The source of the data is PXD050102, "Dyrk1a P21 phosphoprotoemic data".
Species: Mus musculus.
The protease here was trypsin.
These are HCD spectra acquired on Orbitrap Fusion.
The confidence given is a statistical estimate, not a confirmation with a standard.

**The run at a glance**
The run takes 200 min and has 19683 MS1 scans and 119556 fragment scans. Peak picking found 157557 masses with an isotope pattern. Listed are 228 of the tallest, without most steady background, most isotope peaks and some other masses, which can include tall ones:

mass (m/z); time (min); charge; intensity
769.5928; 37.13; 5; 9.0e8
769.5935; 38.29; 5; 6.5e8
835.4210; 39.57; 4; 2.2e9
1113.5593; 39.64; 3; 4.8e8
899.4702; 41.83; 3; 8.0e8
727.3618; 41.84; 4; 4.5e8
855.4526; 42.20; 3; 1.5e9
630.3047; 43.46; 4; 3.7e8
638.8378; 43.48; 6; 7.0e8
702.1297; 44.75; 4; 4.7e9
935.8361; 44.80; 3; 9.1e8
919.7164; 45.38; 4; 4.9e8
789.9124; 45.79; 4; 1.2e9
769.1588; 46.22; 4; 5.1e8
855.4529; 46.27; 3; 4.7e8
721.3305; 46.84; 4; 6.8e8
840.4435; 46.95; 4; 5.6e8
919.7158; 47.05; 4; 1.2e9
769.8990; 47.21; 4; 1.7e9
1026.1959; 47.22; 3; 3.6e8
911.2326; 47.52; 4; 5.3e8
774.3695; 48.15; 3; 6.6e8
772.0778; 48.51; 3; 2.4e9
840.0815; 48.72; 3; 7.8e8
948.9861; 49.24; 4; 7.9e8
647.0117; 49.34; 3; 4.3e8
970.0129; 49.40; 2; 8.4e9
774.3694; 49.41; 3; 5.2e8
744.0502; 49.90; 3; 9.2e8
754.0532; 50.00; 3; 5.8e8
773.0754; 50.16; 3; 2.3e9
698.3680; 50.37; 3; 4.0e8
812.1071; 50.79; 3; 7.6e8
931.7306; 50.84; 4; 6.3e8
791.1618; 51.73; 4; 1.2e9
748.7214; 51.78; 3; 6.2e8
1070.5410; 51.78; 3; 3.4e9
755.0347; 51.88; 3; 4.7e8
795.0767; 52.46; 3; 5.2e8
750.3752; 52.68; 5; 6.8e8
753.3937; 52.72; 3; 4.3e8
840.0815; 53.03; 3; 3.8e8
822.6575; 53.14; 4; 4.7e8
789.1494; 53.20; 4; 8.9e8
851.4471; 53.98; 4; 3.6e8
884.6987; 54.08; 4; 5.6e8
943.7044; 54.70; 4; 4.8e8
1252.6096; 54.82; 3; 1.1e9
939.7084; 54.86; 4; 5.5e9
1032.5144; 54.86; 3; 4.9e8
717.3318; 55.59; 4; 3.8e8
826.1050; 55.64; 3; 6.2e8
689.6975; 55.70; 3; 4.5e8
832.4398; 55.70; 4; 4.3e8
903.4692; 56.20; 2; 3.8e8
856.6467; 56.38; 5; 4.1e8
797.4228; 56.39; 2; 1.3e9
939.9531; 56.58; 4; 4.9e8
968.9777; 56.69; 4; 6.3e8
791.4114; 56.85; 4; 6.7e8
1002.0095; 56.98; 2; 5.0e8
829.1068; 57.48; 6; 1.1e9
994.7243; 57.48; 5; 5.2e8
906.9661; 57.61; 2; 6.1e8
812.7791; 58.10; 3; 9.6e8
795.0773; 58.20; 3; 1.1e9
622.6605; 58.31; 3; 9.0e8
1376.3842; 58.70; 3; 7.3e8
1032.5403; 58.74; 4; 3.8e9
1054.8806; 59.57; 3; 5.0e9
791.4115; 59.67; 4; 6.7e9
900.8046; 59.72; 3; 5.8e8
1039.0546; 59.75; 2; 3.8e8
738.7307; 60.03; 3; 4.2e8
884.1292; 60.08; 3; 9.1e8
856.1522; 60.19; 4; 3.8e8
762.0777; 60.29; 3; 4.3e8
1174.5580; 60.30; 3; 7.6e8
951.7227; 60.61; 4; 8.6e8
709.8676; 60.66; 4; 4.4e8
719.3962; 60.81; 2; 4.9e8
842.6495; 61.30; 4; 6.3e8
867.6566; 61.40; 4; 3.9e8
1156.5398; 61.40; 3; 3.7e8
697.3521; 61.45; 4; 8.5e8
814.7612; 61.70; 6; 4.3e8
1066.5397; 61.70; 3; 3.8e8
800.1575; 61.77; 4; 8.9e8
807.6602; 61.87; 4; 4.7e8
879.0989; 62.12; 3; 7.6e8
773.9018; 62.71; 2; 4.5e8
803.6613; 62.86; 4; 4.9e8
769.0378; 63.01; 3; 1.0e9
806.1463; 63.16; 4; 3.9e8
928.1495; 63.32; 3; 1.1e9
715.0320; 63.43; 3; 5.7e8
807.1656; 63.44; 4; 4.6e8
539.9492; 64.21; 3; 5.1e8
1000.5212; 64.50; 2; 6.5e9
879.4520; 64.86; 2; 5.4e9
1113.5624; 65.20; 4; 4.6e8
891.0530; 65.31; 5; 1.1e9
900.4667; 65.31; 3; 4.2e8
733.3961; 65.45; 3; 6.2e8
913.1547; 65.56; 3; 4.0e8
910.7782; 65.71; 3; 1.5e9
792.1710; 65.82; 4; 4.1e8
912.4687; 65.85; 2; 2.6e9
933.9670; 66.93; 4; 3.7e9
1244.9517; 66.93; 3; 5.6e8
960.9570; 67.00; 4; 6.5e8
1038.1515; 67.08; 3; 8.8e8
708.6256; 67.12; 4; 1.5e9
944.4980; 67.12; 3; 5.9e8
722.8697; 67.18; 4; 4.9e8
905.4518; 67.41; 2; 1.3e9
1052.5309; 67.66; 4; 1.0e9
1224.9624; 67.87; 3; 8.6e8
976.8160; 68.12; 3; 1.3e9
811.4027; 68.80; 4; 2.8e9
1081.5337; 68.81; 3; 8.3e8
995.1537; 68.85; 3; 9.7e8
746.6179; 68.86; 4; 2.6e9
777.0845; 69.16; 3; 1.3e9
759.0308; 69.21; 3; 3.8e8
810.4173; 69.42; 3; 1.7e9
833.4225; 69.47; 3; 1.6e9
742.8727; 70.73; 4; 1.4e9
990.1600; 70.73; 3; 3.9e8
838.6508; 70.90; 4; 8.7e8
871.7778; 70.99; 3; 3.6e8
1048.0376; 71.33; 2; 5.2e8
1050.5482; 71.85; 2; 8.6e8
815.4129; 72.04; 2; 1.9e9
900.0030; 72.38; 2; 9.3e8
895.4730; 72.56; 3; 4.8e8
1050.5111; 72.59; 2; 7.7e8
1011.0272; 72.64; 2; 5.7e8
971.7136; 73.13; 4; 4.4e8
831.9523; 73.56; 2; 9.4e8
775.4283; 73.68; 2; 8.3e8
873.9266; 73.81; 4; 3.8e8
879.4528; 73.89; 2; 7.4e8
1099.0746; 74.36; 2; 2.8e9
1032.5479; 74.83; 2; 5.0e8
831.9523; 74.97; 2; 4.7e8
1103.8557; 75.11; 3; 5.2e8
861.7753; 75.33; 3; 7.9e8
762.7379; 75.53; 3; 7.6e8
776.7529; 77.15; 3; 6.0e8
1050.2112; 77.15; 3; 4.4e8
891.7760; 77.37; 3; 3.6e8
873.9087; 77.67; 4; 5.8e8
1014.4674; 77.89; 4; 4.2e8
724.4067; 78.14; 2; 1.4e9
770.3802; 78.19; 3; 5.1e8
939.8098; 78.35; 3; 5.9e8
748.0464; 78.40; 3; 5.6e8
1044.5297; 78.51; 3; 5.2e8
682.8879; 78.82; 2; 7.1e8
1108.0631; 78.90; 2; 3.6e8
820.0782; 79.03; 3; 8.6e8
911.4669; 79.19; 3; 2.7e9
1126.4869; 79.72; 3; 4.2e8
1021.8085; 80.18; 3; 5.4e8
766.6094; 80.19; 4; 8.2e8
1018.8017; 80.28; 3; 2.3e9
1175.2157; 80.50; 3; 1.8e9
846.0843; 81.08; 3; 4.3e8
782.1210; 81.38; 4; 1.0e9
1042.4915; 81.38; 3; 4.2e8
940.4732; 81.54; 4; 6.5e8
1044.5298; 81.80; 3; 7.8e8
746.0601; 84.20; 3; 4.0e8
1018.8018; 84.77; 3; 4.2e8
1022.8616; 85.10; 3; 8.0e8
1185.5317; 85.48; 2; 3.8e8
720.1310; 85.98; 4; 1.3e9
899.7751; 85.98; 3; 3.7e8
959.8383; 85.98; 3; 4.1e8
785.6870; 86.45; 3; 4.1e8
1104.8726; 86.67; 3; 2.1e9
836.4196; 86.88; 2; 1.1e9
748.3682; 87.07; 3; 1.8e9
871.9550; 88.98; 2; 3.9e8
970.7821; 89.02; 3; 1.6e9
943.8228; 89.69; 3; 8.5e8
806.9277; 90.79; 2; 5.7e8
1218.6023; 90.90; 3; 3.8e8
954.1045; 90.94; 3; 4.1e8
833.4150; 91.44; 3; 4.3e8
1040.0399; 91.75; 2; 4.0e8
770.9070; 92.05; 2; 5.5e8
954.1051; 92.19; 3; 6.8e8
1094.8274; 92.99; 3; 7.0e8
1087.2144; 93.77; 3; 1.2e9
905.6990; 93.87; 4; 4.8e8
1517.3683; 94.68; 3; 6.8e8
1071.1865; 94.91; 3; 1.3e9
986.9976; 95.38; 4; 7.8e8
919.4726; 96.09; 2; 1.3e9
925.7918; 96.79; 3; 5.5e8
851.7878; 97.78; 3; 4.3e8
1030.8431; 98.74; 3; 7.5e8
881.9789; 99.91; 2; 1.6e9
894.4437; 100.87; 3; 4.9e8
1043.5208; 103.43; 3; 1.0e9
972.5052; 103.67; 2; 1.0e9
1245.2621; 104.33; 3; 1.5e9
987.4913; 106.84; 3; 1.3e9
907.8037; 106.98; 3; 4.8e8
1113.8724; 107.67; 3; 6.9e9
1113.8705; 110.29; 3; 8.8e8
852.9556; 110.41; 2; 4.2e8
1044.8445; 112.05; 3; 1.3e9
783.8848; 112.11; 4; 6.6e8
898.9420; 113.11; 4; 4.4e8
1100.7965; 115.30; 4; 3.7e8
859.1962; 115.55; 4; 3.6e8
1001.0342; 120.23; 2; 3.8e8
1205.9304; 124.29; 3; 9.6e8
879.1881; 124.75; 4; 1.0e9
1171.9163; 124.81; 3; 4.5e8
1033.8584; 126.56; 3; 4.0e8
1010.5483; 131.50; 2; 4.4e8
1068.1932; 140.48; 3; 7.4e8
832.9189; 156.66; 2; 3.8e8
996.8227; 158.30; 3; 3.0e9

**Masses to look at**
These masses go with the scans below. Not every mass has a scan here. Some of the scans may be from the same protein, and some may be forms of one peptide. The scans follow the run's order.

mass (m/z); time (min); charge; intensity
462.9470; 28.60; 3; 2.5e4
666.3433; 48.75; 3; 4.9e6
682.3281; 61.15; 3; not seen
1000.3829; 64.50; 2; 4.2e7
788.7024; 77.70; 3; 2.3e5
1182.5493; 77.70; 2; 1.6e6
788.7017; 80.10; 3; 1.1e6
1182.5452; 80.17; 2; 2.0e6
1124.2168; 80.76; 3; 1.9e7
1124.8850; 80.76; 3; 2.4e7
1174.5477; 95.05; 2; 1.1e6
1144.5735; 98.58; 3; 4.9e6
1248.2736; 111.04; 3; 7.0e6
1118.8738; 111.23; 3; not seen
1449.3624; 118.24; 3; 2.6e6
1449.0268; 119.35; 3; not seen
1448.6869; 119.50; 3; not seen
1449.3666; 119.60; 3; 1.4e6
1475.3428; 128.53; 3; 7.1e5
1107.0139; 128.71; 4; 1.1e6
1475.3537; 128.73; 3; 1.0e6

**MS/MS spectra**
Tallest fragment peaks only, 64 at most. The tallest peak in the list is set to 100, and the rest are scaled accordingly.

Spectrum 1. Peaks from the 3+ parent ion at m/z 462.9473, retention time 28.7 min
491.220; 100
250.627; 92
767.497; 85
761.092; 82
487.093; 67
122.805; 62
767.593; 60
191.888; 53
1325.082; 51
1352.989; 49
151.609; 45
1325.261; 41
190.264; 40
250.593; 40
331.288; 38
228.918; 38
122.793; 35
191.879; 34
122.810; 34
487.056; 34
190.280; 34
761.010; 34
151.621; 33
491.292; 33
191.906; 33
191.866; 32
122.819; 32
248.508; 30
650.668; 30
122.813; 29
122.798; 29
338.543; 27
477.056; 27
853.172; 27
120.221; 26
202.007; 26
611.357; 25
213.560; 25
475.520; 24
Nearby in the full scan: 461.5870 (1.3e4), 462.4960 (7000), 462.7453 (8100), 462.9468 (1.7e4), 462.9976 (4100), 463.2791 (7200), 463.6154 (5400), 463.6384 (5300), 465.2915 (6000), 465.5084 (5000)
Fragment matches: no assignments
Interpretation: no confident match

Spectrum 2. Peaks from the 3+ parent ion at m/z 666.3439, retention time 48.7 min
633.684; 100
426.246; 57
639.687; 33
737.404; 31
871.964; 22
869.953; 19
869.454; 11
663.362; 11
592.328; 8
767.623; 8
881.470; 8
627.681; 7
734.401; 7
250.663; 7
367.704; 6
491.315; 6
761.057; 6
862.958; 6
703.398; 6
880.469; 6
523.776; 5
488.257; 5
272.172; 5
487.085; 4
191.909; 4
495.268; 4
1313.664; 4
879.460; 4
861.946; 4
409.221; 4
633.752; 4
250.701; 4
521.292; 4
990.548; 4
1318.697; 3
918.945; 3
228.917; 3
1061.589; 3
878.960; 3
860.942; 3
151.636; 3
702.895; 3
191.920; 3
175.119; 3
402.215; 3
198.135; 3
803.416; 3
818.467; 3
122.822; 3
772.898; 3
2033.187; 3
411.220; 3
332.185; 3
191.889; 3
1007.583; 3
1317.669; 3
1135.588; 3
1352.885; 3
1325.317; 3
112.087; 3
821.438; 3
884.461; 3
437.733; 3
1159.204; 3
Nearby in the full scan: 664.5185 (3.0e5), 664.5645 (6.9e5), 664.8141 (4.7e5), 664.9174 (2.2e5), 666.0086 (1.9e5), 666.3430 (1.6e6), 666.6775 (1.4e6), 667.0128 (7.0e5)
Fragment matches:
y1	175.12
y2	272.17
y4	426.25
b2	521.29
b3	592.33
b4	663.36
b5	734.40
b6	821.44
b10	1135.59
b12^2	702.90
y4-17	409.22
y5-98	495.27
y10-98	1007.58
b6-18	803.42
b13-98^2	737.40
b16-98^2	862.96
parent-98^3	633.68
immonium R-17	112.09
Interpretation: [+304.2071]-SEAAASATAALRS[+79.9663]PGPR (0.99)
Protein: Junction-mediating and -regulatory protein (Jmy, Q9QXM1)

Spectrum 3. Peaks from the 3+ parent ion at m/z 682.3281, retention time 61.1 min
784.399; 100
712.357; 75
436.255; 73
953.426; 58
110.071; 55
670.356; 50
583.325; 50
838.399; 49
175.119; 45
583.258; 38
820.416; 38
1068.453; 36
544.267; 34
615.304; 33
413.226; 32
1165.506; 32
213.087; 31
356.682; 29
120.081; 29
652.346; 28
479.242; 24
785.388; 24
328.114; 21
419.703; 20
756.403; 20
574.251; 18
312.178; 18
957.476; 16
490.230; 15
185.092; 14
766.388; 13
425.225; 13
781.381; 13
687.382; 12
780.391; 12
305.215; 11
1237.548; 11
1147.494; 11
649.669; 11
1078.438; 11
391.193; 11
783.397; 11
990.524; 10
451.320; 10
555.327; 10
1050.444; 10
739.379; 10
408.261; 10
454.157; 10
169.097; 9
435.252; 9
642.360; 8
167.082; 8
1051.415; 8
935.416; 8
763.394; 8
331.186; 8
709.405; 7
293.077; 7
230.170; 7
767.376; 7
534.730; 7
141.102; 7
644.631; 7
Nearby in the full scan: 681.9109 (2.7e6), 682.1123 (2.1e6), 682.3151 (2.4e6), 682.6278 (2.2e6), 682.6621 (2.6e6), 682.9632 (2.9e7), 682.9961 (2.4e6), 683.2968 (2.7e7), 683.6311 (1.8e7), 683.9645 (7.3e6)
Fragment matches:
y1	175.12
y7	763.39
y8	820.42
y9	957.48
y9^2	479.24
b5-98	780.39
b7-98	990.52
parent-98^3	649.67
immonium H	110.07
immonium F	120.08
intact tag	305.22
Interpretation: [+304.2071]-FSGDS[+79.9663]PIHGSASTLER (0.75); else [+304.2071]-FS[+79.9663]GDSPIHGSASTLER (0.15)
The fragments leave the site open.
Protein: ubiquitinyl hydrolase 1 (Usp31, E9Q6Y8)

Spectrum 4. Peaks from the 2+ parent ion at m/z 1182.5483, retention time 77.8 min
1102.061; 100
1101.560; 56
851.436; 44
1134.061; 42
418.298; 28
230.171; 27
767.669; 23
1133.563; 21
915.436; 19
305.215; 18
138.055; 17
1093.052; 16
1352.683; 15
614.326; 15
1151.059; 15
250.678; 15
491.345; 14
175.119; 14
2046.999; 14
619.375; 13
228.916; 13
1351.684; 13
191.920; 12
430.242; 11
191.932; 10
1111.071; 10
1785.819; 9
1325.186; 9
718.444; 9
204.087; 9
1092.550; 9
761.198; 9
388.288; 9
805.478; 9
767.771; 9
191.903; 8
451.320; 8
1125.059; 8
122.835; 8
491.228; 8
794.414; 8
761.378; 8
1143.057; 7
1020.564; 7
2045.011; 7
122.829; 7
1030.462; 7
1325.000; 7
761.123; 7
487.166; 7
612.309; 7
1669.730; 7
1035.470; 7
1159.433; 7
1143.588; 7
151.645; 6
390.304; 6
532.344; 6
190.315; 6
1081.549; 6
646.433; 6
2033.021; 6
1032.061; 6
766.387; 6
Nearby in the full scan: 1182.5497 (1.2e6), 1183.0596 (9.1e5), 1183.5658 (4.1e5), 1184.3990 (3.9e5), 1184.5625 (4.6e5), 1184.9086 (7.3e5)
Fragment matches:
y1	175.12
y4	430.24
y6	614.33
y9	915.44
y10	1030.46
b1	418.30
b2	532.34
b3	619.38
b4	718.44
b5	805.48
b7	1020.56
y8-64	794.41
y9-64	851.44
b10-98	1351.68
a1	390.30
parent-98^2	1133.56
intact tag	305.22
parent-98^2+i	1134.06
b10-98+i	1352.68
Interpretation: [+304.2071]-INSVSSQFS[+79.9663]DGPM[+15.9949]PSPSAR (0.85); else [+304.2071]-INSVSS[+79.9663]QFSDGPM[+15.9949]PSPSAR (0.10)
The fragments leave the site open.
Protein: Receptor-type tyrosine-protein phosphatase N2 (Ptprn2, P80560)

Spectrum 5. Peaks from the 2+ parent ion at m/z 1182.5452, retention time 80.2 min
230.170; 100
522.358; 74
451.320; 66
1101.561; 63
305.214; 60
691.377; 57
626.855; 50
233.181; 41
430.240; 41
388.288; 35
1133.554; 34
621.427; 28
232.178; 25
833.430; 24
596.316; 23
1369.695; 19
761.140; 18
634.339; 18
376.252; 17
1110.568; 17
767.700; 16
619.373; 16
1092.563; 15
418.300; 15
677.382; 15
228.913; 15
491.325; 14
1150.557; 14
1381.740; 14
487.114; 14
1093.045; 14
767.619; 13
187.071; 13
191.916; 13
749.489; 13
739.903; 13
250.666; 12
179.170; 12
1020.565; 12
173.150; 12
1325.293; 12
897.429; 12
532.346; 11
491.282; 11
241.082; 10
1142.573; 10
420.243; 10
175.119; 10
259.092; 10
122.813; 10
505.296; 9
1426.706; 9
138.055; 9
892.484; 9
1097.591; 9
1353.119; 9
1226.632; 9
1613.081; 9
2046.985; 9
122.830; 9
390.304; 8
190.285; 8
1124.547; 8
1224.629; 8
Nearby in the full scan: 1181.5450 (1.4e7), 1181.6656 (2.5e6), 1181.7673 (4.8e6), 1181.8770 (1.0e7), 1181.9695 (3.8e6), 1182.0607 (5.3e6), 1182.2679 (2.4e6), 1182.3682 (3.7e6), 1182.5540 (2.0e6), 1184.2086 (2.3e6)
Same precursor as scan 4, but 2 min later. A modification may sit on another residue here, which would move the fragments between the two sites. Recurring here: that scan's b1, b2, b3, b7, y1 and y4.
Fragment matches:
y1	175.12
y4	430.24
b1	418.30
b2	532.35
b3	619.37
b7	1020.57
b10	1369.70
b11	1426.71
y6-98	596.32
y9-98	897.43
a1	390.30
parent-98^2	1133.55
intact tag	305.21
Interpretation: [+304.2071]-INSVSSQFSDGPM[+15.9949]PS[+79.9663]PSAR (0.99)
Protein: Receptor-type tyrosine-protein phosphatase N2 (Ptprn2, P80560)

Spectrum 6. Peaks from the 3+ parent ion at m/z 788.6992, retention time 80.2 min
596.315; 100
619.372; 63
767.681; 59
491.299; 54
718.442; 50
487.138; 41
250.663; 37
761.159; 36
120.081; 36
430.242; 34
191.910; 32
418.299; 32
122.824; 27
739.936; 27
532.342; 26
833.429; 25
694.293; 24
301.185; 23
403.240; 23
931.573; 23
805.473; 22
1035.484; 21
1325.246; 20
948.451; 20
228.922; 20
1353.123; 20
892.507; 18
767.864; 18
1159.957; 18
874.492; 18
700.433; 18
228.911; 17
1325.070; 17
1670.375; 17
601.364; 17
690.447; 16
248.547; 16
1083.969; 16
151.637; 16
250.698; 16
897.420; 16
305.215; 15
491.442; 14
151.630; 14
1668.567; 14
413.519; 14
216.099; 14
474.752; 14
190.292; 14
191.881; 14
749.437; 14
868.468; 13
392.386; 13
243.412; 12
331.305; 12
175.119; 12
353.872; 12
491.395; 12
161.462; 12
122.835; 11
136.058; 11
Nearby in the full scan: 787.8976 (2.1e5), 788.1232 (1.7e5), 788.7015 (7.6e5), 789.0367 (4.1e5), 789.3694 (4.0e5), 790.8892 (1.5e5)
Same neutral mass as scan 5, in a different charge state and at about the same time. The peaks in common include that scan's b1, b2, b3, y1 and y4.
Fragment matches:
y1	175.12
y4	430.24
y6	694.29
b1	418.30
b2	532.34
b3	619.37
b4	718.44
b5	805.47
b6	892.51
y6-98	596.32
y9-98	897.42
b3-18	601.36
b4-18	700.43
b6-18	874.49
a4	690.45
immonium F	120.08
intact tag	305.22
Interpretation: [+304.2071]-INSVSSQFSDGPM[+15.9949]PS[+79.9663]PSAR (0.95)
Protein: Receptor-type tyrosine-protein phosphatase N2 (Ptprn2, P80560)

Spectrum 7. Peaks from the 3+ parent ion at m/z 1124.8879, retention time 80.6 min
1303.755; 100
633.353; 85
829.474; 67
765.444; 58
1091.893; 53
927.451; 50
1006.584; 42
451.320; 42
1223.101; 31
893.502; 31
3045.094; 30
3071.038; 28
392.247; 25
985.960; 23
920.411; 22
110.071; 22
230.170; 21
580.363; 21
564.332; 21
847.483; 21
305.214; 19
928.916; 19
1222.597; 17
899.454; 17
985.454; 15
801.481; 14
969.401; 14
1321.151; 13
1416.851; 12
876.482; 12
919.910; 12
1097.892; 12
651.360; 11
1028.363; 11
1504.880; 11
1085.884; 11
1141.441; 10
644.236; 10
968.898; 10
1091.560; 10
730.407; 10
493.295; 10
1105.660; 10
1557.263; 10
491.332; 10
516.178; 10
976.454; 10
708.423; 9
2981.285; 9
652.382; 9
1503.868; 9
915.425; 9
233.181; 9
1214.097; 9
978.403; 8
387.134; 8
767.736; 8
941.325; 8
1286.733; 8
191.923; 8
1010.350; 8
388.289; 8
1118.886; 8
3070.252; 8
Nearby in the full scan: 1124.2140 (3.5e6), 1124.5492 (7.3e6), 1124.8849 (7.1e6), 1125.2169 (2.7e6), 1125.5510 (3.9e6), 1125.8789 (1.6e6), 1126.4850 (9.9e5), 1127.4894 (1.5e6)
Fragment matches:
y1	451.32
y2	580.36
y3	708.42
y4	765.44
y5	893.50
y6	1006.58
y7	1105.66
y9	1303.76
y9^2	652.38
y10	1416.85
y11	1503.87
y18^2	1222.60
b1	392.25
b2	493.30
b3	564.33
b6	927.45
y5-17	876.48
y9-17	1286.73
b4-98	633.35
b5-98	730.41
b6-98	829.47
b14-98^2	928.92
b14-18^2	968.90
b15-98^2	985.45
a6	899.45
parent-98^3	1091.56
internal-PC[+57.0215]E	387.13
internal-PC[+57.0215]EE	516.18
internal-PC[+57.0215]EEQ	644.24
immonium H	110.07
intact tag	305.21
b14-18^2+i	969.40
b15-98^2+i	985.96
parent-98^3+i	1091.89
y18^2+i	1223.10
y11+i	1504.88
Interpretation: [+304.2071]-STAS[+79.9663]PVPC[+57.0215]EEQC[+57.0215]HSLPTVLQGQEK[+304.2071] with an M+2 precursor (0.98)
Protein: Junction-mediating and -regulatory protein (Jmy, Q9QXM1)

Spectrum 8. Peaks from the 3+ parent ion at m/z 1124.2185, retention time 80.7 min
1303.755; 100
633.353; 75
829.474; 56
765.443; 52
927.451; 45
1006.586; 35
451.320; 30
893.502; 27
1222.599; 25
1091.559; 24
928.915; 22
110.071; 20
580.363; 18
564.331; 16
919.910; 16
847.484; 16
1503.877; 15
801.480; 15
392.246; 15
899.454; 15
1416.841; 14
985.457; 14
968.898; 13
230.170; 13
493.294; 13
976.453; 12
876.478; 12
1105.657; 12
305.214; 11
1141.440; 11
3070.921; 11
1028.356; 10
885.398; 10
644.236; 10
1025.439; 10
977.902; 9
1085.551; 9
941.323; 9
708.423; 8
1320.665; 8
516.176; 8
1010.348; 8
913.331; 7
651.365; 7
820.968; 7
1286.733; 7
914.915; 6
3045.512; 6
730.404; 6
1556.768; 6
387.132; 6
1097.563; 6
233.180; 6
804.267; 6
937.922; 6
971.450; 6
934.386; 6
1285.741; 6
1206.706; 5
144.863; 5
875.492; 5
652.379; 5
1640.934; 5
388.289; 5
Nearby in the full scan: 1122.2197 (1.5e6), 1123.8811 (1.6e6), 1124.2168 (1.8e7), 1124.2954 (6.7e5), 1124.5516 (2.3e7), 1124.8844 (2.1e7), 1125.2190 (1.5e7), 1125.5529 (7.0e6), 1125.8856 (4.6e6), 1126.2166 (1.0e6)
Fragment matches:
y1	451.32
y2	580.36
y3	708.42
y4	765.44
y5	893.50
y6	1006.59
y7	1105.66
y8	1206.71
y9	1303.76
y9^2	652.38
y10	1416.84
y11	1503.88
y12	1640.93
y12^2	820.97
y18^2	1222.60
y20^2	1320.67
b1	392.25
b2	493.29
b3	564.33
b6	927.45
b13^2	934.39
b14^2	977.90
y5-18	875.49
y5-17	876.48
y9-18	1285.74
y9-17	1286.73
y16-17^2	1085.55
b4-98	633.35
b5-98	730.40
b6-98	829.47
b13-98^2	885.40
b14-98^2	928.92
b14-18^2	968.90
b15-98^2	985.46
b15-18^2	1025.44
a6	899.45
parent-98^3	1091.56
internal-PC[+57.0215]E	387.13
internal-PC[+57.0215]EE	516.18
internal-PC[+57.0215]EEQ	644.24
internal-PC[+57.0215]EEQC[+57.0215]	804.27
immonium H	110.07
intact tag	305.21
Interpretation: [+304.2071]-STAS[+79.9663]PVPC[+57.0215]EEQC[+57.0215]HSLPTVLQGQEK[+304.2071] (0.99)
Protein: Junction-mediating and -regulatory protein (Jmy, Q9QXM1)

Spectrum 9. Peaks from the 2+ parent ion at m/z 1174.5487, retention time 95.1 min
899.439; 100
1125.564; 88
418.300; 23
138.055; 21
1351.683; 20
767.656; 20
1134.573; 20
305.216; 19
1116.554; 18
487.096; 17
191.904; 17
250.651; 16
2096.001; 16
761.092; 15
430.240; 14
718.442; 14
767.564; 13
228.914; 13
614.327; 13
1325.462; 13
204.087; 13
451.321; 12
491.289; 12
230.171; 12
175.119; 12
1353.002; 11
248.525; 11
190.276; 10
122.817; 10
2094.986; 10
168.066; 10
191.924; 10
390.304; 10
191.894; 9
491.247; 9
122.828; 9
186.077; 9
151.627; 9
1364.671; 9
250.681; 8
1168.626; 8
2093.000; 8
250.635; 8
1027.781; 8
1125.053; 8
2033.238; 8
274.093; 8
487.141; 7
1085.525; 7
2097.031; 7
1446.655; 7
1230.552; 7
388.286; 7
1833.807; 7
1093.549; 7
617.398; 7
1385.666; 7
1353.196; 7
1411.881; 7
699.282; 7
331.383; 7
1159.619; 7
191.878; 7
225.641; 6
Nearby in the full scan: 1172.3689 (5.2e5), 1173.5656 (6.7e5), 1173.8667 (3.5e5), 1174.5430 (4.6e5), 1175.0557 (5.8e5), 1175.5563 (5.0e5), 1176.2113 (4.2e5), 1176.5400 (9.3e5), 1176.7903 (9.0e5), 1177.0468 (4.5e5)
Fragment matches:
y1	175.12
y4	430.24
y6	614.33
y9	899.44
b1	418.30
b4	718.44
b10-98	1351.68
a1	390.30
parent-98^2	1125.56
intact tag	305.22
Interpretation: [+304.2071]-INSVS[+79.9663]SQFSDGPMPSPSAR (0.35); else [+304.2071]-INSVSSQFS[+79.9663]DGPMPSPSAR (0.30); else [+304.2071]-INSVSS[+79.9663]QFSDGPMPSPSAR (0.20)
The fragments leave the site open.
Protein: Receptor-type tyrosine-protein phosphatase N2 (Ptprn2, P80560)

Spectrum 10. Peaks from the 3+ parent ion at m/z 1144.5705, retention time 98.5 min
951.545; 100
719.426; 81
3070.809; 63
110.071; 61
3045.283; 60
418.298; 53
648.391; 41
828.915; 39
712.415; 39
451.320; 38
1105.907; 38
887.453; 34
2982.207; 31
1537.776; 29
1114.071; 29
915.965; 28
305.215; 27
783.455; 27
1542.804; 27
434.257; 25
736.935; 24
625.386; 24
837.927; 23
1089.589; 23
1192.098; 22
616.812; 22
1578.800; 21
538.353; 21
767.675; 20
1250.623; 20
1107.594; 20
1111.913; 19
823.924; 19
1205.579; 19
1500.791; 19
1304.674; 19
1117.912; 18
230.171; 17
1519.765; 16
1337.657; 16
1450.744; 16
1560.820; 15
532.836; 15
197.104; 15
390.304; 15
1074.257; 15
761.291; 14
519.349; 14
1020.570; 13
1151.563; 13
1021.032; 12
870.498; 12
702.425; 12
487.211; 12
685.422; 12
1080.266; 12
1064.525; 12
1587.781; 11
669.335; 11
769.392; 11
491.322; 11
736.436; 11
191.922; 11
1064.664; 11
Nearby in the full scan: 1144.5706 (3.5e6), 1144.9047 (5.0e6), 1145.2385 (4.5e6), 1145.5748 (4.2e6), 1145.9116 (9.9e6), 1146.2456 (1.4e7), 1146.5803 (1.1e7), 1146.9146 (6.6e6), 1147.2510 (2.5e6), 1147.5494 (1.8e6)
Fragment matches:
y1	451.32
y2	538.35
y3	625.39
y4	712.42
y5	783.46
y7	951.55
y9	1205.58
b1	418.30
b2	519.35
b3	648.39
b4	719.43
y8-98	1020.57
y9-98	1107.59
y14-98	1560.82
a1	390.30
immonium H	110.07
intact tag	305.22
Interpretation: [+304.2071]-LTEAPSC[+57.0215]SVSISHVGPIADSS[+79.9663]PAASSSK[+304.2071] with an M+1 precursor (0.85)
Protein: PHD finger protein 24 (Phf24, Q80TL4)

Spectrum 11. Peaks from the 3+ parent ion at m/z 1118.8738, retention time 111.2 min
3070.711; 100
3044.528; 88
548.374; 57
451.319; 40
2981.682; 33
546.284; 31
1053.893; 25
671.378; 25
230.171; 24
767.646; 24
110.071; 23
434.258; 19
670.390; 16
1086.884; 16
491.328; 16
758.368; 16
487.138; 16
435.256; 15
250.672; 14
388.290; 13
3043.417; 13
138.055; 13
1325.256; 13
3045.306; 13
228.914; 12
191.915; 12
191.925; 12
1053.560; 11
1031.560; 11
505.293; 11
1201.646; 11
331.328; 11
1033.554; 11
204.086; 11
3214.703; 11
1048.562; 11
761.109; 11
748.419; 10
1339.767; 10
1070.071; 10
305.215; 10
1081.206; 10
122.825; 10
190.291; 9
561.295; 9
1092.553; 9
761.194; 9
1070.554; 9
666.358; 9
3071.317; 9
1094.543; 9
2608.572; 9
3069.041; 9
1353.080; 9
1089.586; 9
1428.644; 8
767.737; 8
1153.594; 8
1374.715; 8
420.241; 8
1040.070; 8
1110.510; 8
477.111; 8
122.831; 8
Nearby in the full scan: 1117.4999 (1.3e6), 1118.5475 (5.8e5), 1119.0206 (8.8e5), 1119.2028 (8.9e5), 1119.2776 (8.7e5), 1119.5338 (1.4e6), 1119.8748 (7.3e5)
Fragment matches: no assignments
Interpretation: unassigned

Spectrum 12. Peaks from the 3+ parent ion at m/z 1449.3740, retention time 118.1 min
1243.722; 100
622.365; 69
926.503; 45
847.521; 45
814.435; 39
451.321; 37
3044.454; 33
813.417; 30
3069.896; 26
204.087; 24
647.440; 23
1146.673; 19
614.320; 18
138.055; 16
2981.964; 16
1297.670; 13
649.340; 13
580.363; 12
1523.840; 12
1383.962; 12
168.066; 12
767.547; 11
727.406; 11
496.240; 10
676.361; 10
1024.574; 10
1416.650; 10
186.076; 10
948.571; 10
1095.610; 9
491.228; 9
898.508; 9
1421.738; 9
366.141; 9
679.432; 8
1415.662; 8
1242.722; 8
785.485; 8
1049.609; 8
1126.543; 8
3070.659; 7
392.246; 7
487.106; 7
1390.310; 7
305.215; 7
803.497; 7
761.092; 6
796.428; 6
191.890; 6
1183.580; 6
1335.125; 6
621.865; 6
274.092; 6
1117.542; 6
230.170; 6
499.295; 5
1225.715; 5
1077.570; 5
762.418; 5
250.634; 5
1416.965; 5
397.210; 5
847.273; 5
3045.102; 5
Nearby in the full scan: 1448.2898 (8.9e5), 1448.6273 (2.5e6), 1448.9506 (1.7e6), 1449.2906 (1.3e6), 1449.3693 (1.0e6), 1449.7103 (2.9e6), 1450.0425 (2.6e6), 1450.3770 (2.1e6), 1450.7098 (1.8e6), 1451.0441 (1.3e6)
Fragment matches:
y1	451.32
y3	647.44
y4	814.44
b4	676.36
b5	813.42
b6	926.50
b11	1421.74
y4-18	796.43
y5-98	803.50
a6	898.51
internal-PPVSD	496.24
intact tag	305.22
Interpretation: [+304.2071]-AQGDHLPPVSDPFDNNNQIAYVDQSDSVDSS[+79.9663]PVK[+304.2071] with an M+2 precursor (0.25); else [+304.2071]-AQGDHLPPVSDPFDN[+0.9840]NNQIAYVDQSDSVDSS[+79.9663]PVK[+304.2071] with an M+1 precursor (0.10); else [+304.2071]-AQGDHLPPVSDPFDNN[+0.9840]NQIAYVDQSDSVDSS[+79.9663]PVK[+304.2071] with an M+1 precursor (0.10); else [+304.2071]-AQGDHLPPVSDPFDNNN[+0.9840]QIAYVDQSDSVDSS[+79.9663]PVK[+304.2071] with an M+1 precursor (0.10)
The 1 Da shift has two readings: isotope or deamidation.
Protein: ubiquitinyl hydrolase 1 (Usp31, E9Q6Y8), if the peptide is right

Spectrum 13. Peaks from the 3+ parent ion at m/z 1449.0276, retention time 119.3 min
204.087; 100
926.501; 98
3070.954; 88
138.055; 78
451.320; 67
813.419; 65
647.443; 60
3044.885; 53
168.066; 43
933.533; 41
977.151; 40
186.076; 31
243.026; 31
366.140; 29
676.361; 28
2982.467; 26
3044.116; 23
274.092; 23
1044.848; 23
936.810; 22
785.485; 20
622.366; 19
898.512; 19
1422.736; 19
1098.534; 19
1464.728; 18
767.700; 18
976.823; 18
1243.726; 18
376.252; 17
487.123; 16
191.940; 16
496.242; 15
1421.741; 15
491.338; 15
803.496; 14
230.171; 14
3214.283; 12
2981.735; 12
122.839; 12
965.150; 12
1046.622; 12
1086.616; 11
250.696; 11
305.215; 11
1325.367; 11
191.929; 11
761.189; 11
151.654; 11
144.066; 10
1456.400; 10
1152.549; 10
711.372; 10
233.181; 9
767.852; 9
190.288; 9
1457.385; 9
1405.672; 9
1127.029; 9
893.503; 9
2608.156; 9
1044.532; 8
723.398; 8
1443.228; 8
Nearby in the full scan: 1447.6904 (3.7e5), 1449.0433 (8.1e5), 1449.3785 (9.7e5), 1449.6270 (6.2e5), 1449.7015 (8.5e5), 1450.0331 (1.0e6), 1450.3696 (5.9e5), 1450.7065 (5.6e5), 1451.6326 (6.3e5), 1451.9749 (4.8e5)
Fragment matches:
y1	451.32
y3	647.44
b1	376.25
b4	676.36
b5	813.42
b6	926.50
b11	1421.74
b11^2	711.37
y5-98	803.50
y7-17	1098.53
a6	898.51
internal-PPVSD	496.24
intact tag	305.22
b11+i	1422.74
Interpretation: [+304.2071]-AQGDHLPPVSDPFDNNNQIAYVDQSDSVDSS[+79.9663]PVK[+304.2071] with an M+1 precursor (0.50); else [+304.2071]-AQGDHLPPVSDPFDNNNQIAYVDQSDSVDS[+79.9663]SPVK[+304.2071] with an M+1 precursor (0.10)
The fragments leave the site open.
Protein: ubiquitinyl hydrolase 1 (Usp31, E9Q6Y8), if the peptide is right

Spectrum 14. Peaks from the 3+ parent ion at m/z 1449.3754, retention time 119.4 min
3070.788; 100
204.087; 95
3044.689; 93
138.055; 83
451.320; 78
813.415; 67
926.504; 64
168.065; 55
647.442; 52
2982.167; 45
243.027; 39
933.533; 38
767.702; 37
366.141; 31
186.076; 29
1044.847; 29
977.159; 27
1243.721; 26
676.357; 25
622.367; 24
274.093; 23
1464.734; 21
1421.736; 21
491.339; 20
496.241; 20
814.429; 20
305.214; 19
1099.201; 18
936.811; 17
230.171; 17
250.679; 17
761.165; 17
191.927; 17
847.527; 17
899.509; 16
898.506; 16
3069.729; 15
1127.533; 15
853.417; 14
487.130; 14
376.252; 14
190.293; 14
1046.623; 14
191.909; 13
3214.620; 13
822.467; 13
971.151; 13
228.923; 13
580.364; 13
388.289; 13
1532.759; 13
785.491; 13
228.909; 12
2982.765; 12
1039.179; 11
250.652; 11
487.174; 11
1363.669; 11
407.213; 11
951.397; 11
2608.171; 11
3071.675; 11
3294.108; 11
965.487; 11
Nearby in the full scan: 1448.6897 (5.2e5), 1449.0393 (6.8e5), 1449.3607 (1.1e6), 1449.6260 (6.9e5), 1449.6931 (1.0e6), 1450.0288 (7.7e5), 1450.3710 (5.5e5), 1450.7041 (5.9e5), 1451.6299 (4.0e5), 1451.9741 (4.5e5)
Fragment matches:
y1	451.32
y3	647.44
b1	376.25
b4	676.36
b5	813.42
b5^2	407.21
b6	926.50
b11	1421.74
a6	898.51
internal-PPVSD	496.24
intact tag	305.21
a6+i	899.51
Interpretation: [+304.2071]-AQGDHLPPVSDPFDNNNQIAYVDQSDSVDSS[+79.9663]PVK[+304.2071] with an M+2 precursor (0.35)
Protein: ubiquitinyl hydrolase 1 (Usp31, E9Q6Y8), if the peptide is right

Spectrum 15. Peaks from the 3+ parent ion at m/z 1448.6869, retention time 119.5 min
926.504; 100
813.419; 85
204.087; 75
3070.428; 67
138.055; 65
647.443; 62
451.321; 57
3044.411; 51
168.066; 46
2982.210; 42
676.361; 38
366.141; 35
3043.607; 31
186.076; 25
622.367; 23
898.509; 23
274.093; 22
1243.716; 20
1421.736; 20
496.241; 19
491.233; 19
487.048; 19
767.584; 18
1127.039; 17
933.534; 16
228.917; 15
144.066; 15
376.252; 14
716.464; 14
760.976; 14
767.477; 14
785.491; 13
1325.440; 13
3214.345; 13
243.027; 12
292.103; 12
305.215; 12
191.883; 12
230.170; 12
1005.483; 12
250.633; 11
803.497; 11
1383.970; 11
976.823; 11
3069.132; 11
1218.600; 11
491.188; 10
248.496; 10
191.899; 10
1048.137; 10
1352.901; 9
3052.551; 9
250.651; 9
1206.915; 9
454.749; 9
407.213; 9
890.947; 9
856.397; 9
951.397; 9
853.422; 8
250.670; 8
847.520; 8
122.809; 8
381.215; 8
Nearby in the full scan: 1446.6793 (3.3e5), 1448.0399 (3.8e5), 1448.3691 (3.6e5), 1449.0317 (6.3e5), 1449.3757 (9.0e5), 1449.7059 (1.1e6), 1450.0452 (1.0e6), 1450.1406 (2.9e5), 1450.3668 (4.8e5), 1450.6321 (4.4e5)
Fragment matches:
y1	451.32
y3	647.44
b1	376.25
b4	676.36
b5	813.42
b5^2	407.21
b6	926.50
b11	1421.74
b14^2	890.95
y4-98	716.46
y5-98	803.50
b6-18^2	454.75
a6	898.51
internal-PPVS	381.22
internal-FDNN	491.19
internal-PPVSD	496.24
intact tag	305.22
Interpretation: [+304.2071]-AQGDHLPPVSDPFDNNNQIAYVDQSDSVDSS[+79.9663]PVK[+304.2071] (0.85)
Protein: ubiquitinyl hydrolase 1 (Usp31, E9Q6Y8)

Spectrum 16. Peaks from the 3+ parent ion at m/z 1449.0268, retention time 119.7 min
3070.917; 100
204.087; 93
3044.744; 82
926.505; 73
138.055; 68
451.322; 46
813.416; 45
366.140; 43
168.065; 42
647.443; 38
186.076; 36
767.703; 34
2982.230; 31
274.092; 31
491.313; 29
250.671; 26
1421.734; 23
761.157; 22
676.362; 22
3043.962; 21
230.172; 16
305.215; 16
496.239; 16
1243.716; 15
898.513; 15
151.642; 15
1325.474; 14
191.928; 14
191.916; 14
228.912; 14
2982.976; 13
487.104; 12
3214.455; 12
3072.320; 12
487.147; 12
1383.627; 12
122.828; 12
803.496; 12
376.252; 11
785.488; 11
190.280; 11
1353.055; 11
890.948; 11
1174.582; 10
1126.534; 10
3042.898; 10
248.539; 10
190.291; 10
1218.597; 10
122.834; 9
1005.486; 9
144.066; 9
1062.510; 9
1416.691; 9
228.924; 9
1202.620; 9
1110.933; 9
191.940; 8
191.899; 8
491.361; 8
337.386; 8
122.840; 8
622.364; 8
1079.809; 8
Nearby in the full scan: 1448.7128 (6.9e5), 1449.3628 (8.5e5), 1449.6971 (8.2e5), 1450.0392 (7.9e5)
Fragment matches:
y1	451.32
y3	647.44
b1	376.25
b4	676.36
b5	813.42
b6	926.51
b11	1421.73
b14^2	890.95
b16^2	1005.49
b17^2	1062.51
b18^2	1126.53
b20^2	1218.60
y5-18	803.50
a6	898.51
internal-PPVSD	496.24
intact tag	305.22
Interpretation: [+304.2071]-AQGDHLPPVSDPFDNN[+0.9840]NQIAYVDQSDS[+79.9663]VDSSPVK[+304.2071] (0.45); else [+304.2071]-AQGDHLPPVSDPFDN[+0.9840]NNQIAYVDQSDS[+79.9663]VDSSPVK[+304.2071] (0.35); else [+304.2071]-AQGDHLPPVSDPFDNNN[+0.9840]QIAYVDQSDS[+79.9663]VDSSPVK[+304.2071] (0.05)
Protein: ubiquitinyl hydrolase 1 (Usp31, E9Q6Y8)

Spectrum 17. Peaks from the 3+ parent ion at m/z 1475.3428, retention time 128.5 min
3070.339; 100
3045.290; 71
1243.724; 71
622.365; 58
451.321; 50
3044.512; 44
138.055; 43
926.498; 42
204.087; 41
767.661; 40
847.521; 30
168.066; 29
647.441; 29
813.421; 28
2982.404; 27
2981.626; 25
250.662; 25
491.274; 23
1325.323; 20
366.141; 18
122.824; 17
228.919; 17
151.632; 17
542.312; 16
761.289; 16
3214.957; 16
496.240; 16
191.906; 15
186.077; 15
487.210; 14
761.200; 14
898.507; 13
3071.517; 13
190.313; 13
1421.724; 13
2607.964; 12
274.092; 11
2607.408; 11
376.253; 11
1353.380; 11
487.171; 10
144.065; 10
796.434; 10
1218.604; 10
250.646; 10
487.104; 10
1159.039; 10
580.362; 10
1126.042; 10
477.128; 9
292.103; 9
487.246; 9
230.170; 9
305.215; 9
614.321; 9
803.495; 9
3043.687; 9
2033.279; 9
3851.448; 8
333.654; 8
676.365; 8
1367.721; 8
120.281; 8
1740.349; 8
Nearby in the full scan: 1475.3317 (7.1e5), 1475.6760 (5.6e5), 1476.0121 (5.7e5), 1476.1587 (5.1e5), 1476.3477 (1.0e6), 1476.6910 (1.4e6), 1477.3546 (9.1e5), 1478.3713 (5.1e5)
Fragment matches:
y1	451.32
y3	647.44
b1	376.25
b4	676.37
b5	813.42
b6	926.50
b11	1421.72
b18^2	1126.04
y4-18	796.43
y5-98	803.50
a6	898.51
intact tag	305.22
Interpretation: [+304.2071]-AQGDHLPPVSDPFDNNNQIAYVDQSDS[+79.9663]VDSS[+79.9663]PVK[+304.2071] (0.40); else [+304.2071]-AQGDHLPPVSDPFDNNNQIAYVDQS[+79.9663]DSVDSS[+79.9663]PVK[+304.2071] (0.30); else [+304.2071]-AQGDHLPPVSDPFDNNNQIAY[+79.9663]VDQSDSVDSS[+79.9663]PVK[+304.2071] (0.10)
The fragments leave the site open.
Protein: ubiquitinyl hydrolase 1 (Usp31, E9Q6Y8), if the peptide is right

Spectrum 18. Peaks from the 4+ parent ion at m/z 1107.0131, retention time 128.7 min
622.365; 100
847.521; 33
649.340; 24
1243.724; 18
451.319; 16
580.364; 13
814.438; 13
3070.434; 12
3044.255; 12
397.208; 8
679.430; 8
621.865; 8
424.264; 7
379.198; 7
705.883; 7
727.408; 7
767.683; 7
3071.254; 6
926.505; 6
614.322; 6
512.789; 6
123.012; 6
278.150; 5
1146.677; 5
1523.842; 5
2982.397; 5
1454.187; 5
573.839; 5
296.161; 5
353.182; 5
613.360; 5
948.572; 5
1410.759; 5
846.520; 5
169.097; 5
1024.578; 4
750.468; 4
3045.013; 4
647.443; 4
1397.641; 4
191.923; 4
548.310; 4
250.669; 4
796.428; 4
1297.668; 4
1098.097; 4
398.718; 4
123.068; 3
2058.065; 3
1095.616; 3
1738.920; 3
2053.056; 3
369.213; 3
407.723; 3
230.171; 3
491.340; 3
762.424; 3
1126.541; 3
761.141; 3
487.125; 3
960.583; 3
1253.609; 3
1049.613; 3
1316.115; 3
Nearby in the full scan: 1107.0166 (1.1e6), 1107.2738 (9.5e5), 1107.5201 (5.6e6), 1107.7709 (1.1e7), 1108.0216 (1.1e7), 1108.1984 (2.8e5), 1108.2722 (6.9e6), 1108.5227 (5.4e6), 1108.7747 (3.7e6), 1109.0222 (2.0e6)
Fragment matches:
y1	451.32
y3	647.44
y4	814.44
y4^2	407.72
b6	926.51
y4-18	796.43
y4-18^2	398.72
Interpretation: [+304.2071]-AQGDHLPPVSDPFDNNNQIAYVDQSDSVDS[+79.9663]S[+79.9663]PVK[+304.2071] with an M+1 precursor (0.10); else [+304.2071]-AQGDHLPPVSDPFDNNNQIAYVDQSDS[+79.9663]VDSS[+79.9663]PVK[+304.2071] with an M+1 precursor (0.10); else [+304.2071]-AQGDHLPPVS[+79.9663]DPFDNNNQIAYVDQSDSVDSS[+79.9663]PVK[+304.2071] with an M+1 precursor (0.10); else [+304.2071]-AQGDHLPPVSDPFDNNNQIAYVDQS[+79.9663]DSVDSS[+79.9663]PVK[+304.2071] with an M+1 precursor (0.10)
The fragments leave the site open.
Protein: ubiquitinyl hydrolase 1 (Usp31, E9Q6Y8), if the peptide is right

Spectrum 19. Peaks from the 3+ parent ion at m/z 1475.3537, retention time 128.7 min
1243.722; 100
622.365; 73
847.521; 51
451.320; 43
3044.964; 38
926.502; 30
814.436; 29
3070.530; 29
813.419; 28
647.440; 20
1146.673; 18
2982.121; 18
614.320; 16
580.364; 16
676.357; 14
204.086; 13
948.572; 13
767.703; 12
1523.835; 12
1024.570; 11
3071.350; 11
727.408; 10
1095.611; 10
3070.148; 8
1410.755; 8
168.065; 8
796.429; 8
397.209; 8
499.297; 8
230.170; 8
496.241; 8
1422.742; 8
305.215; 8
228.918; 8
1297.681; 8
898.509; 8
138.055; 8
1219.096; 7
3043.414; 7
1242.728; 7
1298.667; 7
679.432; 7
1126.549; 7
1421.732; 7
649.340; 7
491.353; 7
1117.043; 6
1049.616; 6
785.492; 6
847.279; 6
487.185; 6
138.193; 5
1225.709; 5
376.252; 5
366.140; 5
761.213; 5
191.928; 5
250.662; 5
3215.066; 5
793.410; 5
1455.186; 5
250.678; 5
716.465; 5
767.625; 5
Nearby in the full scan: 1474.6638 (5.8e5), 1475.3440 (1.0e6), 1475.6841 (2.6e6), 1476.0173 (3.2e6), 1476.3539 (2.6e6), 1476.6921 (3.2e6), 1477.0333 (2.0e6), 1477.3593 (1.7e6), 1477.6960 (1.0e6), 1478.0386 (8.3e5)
Fragment matches:
y1	451.32
y3	647.44
y4	814.44
b1	376.25
b4	676.36
b5	813.42
b6	926.50
b11	1421.73
y4-98	716.47
y4-18	796.43
b18-18^2	1117.04
a6	898.51
internal-PPVSD	496.24
intact tag	305.22
b11+i	1422.74
Interpretation: [+304.2071]-AQGDHLPPVSDPFDNNNQIAYVDQSDSVDS[+79.9663]S[+79.9663]PVK[+304.2071] (0.40); else [+304.2071]-AQGDHLPPVSDPFDNNNQIAYVDQSDS[+79.9663]VDSS[+79.9663]PVK[+304.2071] (0.10); else [+304.2071]-AQGDHLPPVSDPFDNNNQIAYVDQS[+79.9663]DSVDSS[+79.9663]PVK[+304.2071] (0.05)
The fragments leave the site open.
Protein: ubiquitinyl hydrolase 1 (Usp31, E9Q6Y8), if the peptide is right

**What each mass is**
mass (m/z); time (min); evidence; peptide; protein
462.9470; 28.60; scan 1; unknown; -
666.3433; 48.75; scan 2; [+304.2071]-SEAAASATAALRS[+79.9663]PGPR; Jmy
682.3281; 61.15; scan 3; [+304.2071]-FSGDS[+79.9663]PIHGSASTLER (site uncertain); Usp31
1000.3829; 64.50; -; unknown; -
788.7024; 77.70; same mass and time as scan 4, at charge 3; [+304.2071]-INSVSSQFS[+79.9663]DGPM[+15.9949]PSPSAR (site uncertain); Ptprn2
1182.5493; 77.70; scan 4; [+304.2071]-INSVSSQFS[+79.9663]DGPM[+15.9949]PSPSAR (site uncertain); Ptprn2
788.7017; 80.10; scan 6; [+304.2071]-INSVSSQFSDGPM[+15.9949]PS[+79.9663]PSAR; Ptprn2
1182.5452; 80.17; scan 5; [+304.2071]-INSVSSQFSDGPM[+15.9949]PS[+79.9663]PSAR; Ptprn2
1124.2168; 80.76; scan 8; [+304.2071]-STAS[+79.9663]PVPC[+57.0215]EEQC[+57.0215]HSLPTVLQGQEK[+304.2071]; Jmy
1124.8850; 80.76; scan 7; [+304.2071]-STAS[+79.9663]PVPC[+57.0215]EEQC[+57.0215]HSLPTVLQGQEK[+304.2071] with an M+2 precursor; Jmy
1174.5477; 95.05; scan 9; [+304.2071]-INSVS[+79.9663]SQFSDGPMPSPSAR (site uncertain); Ptprn2
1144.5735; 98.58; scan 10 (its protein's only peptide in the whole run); [+304.2071]-LTEAPSC[+57.0215]SVSISHVGPIADSS[+79.9663]PAASSSK[+304.2071] with an M+1 precursor; Phf24 (rests on one peptide)
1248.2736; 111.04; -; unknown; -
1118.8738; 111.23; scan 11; unknown; -
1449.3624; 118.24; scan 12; [+304.2071]-AQGDHLPPVSDPFDNNNQIAYVDQSDSVDSS[+79.9663]PVK[+304.2071] with an M+2 precursor (only a guess); Usp31, if the peptide is right
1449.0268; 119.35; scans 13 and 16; [+304.2071]-AQGDHLPPVSDPFDNNNQIAYVDQSDSVDSS[+79.9663]PVK[+304.2071] with an M+1 precursor (only a guess); Usp31, if the peptide is right
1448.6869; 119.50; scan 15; [+304.2071]-AQGDHLPPVSDPFDNNNQIAYVDQSDSVDSS[+79.9663]PVK[+304.2071]; Usp31
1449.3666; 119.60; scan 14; [+304.2071]-AQGDHLPPVSDPFDNNNQIAYVDQSDSVDSS[+79.9663]PVK[+304.2071] with an M+2 precursor (only a guess); Usp31, if the peptide is right
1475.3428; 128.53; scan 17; [+304.2071]-AQGDHLPPVSDPFDNNNQIAYVDQSDS[+79.9663]VDSS[+79.9663]PVK[+304.2071] (only a guess); Usp31, if the peptide is right
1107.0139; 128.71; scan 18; [+304.2071]-AQGDHLPPVSDPFDNNNQIAYVDQSDSVDS[+79.9663]S[+79.9663]PVK[+304.2071] with an M+1 precursor (only a guess); Usp31, if the peptide is right
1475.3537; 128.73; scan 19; [+304.2071]-AQGDHLPPVSDPFDNNNQIAYVDQSDSVDS[+79.9663]S[+79.9663]PVK[+304.2071] (only a guess); Usp31, if the peptide is right

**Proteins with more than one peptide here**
- Scans 2, 7 and 8: 2 peptides of Junction-mediating and -regulatory protein (Jmy, Q9QXM1). These scans cover residues 82-98 and 701-724 of its 983 residues.
- Scans 3, 15 and 16: 2 peptides of ubiquitinyl hydrolase 1 (Usp31, E9Q6Y8). These scans cover residues 876-891 and 964-997 of its 1344 residues. Scans 12, 13, 14, 17, 18 and 19 may belong here too.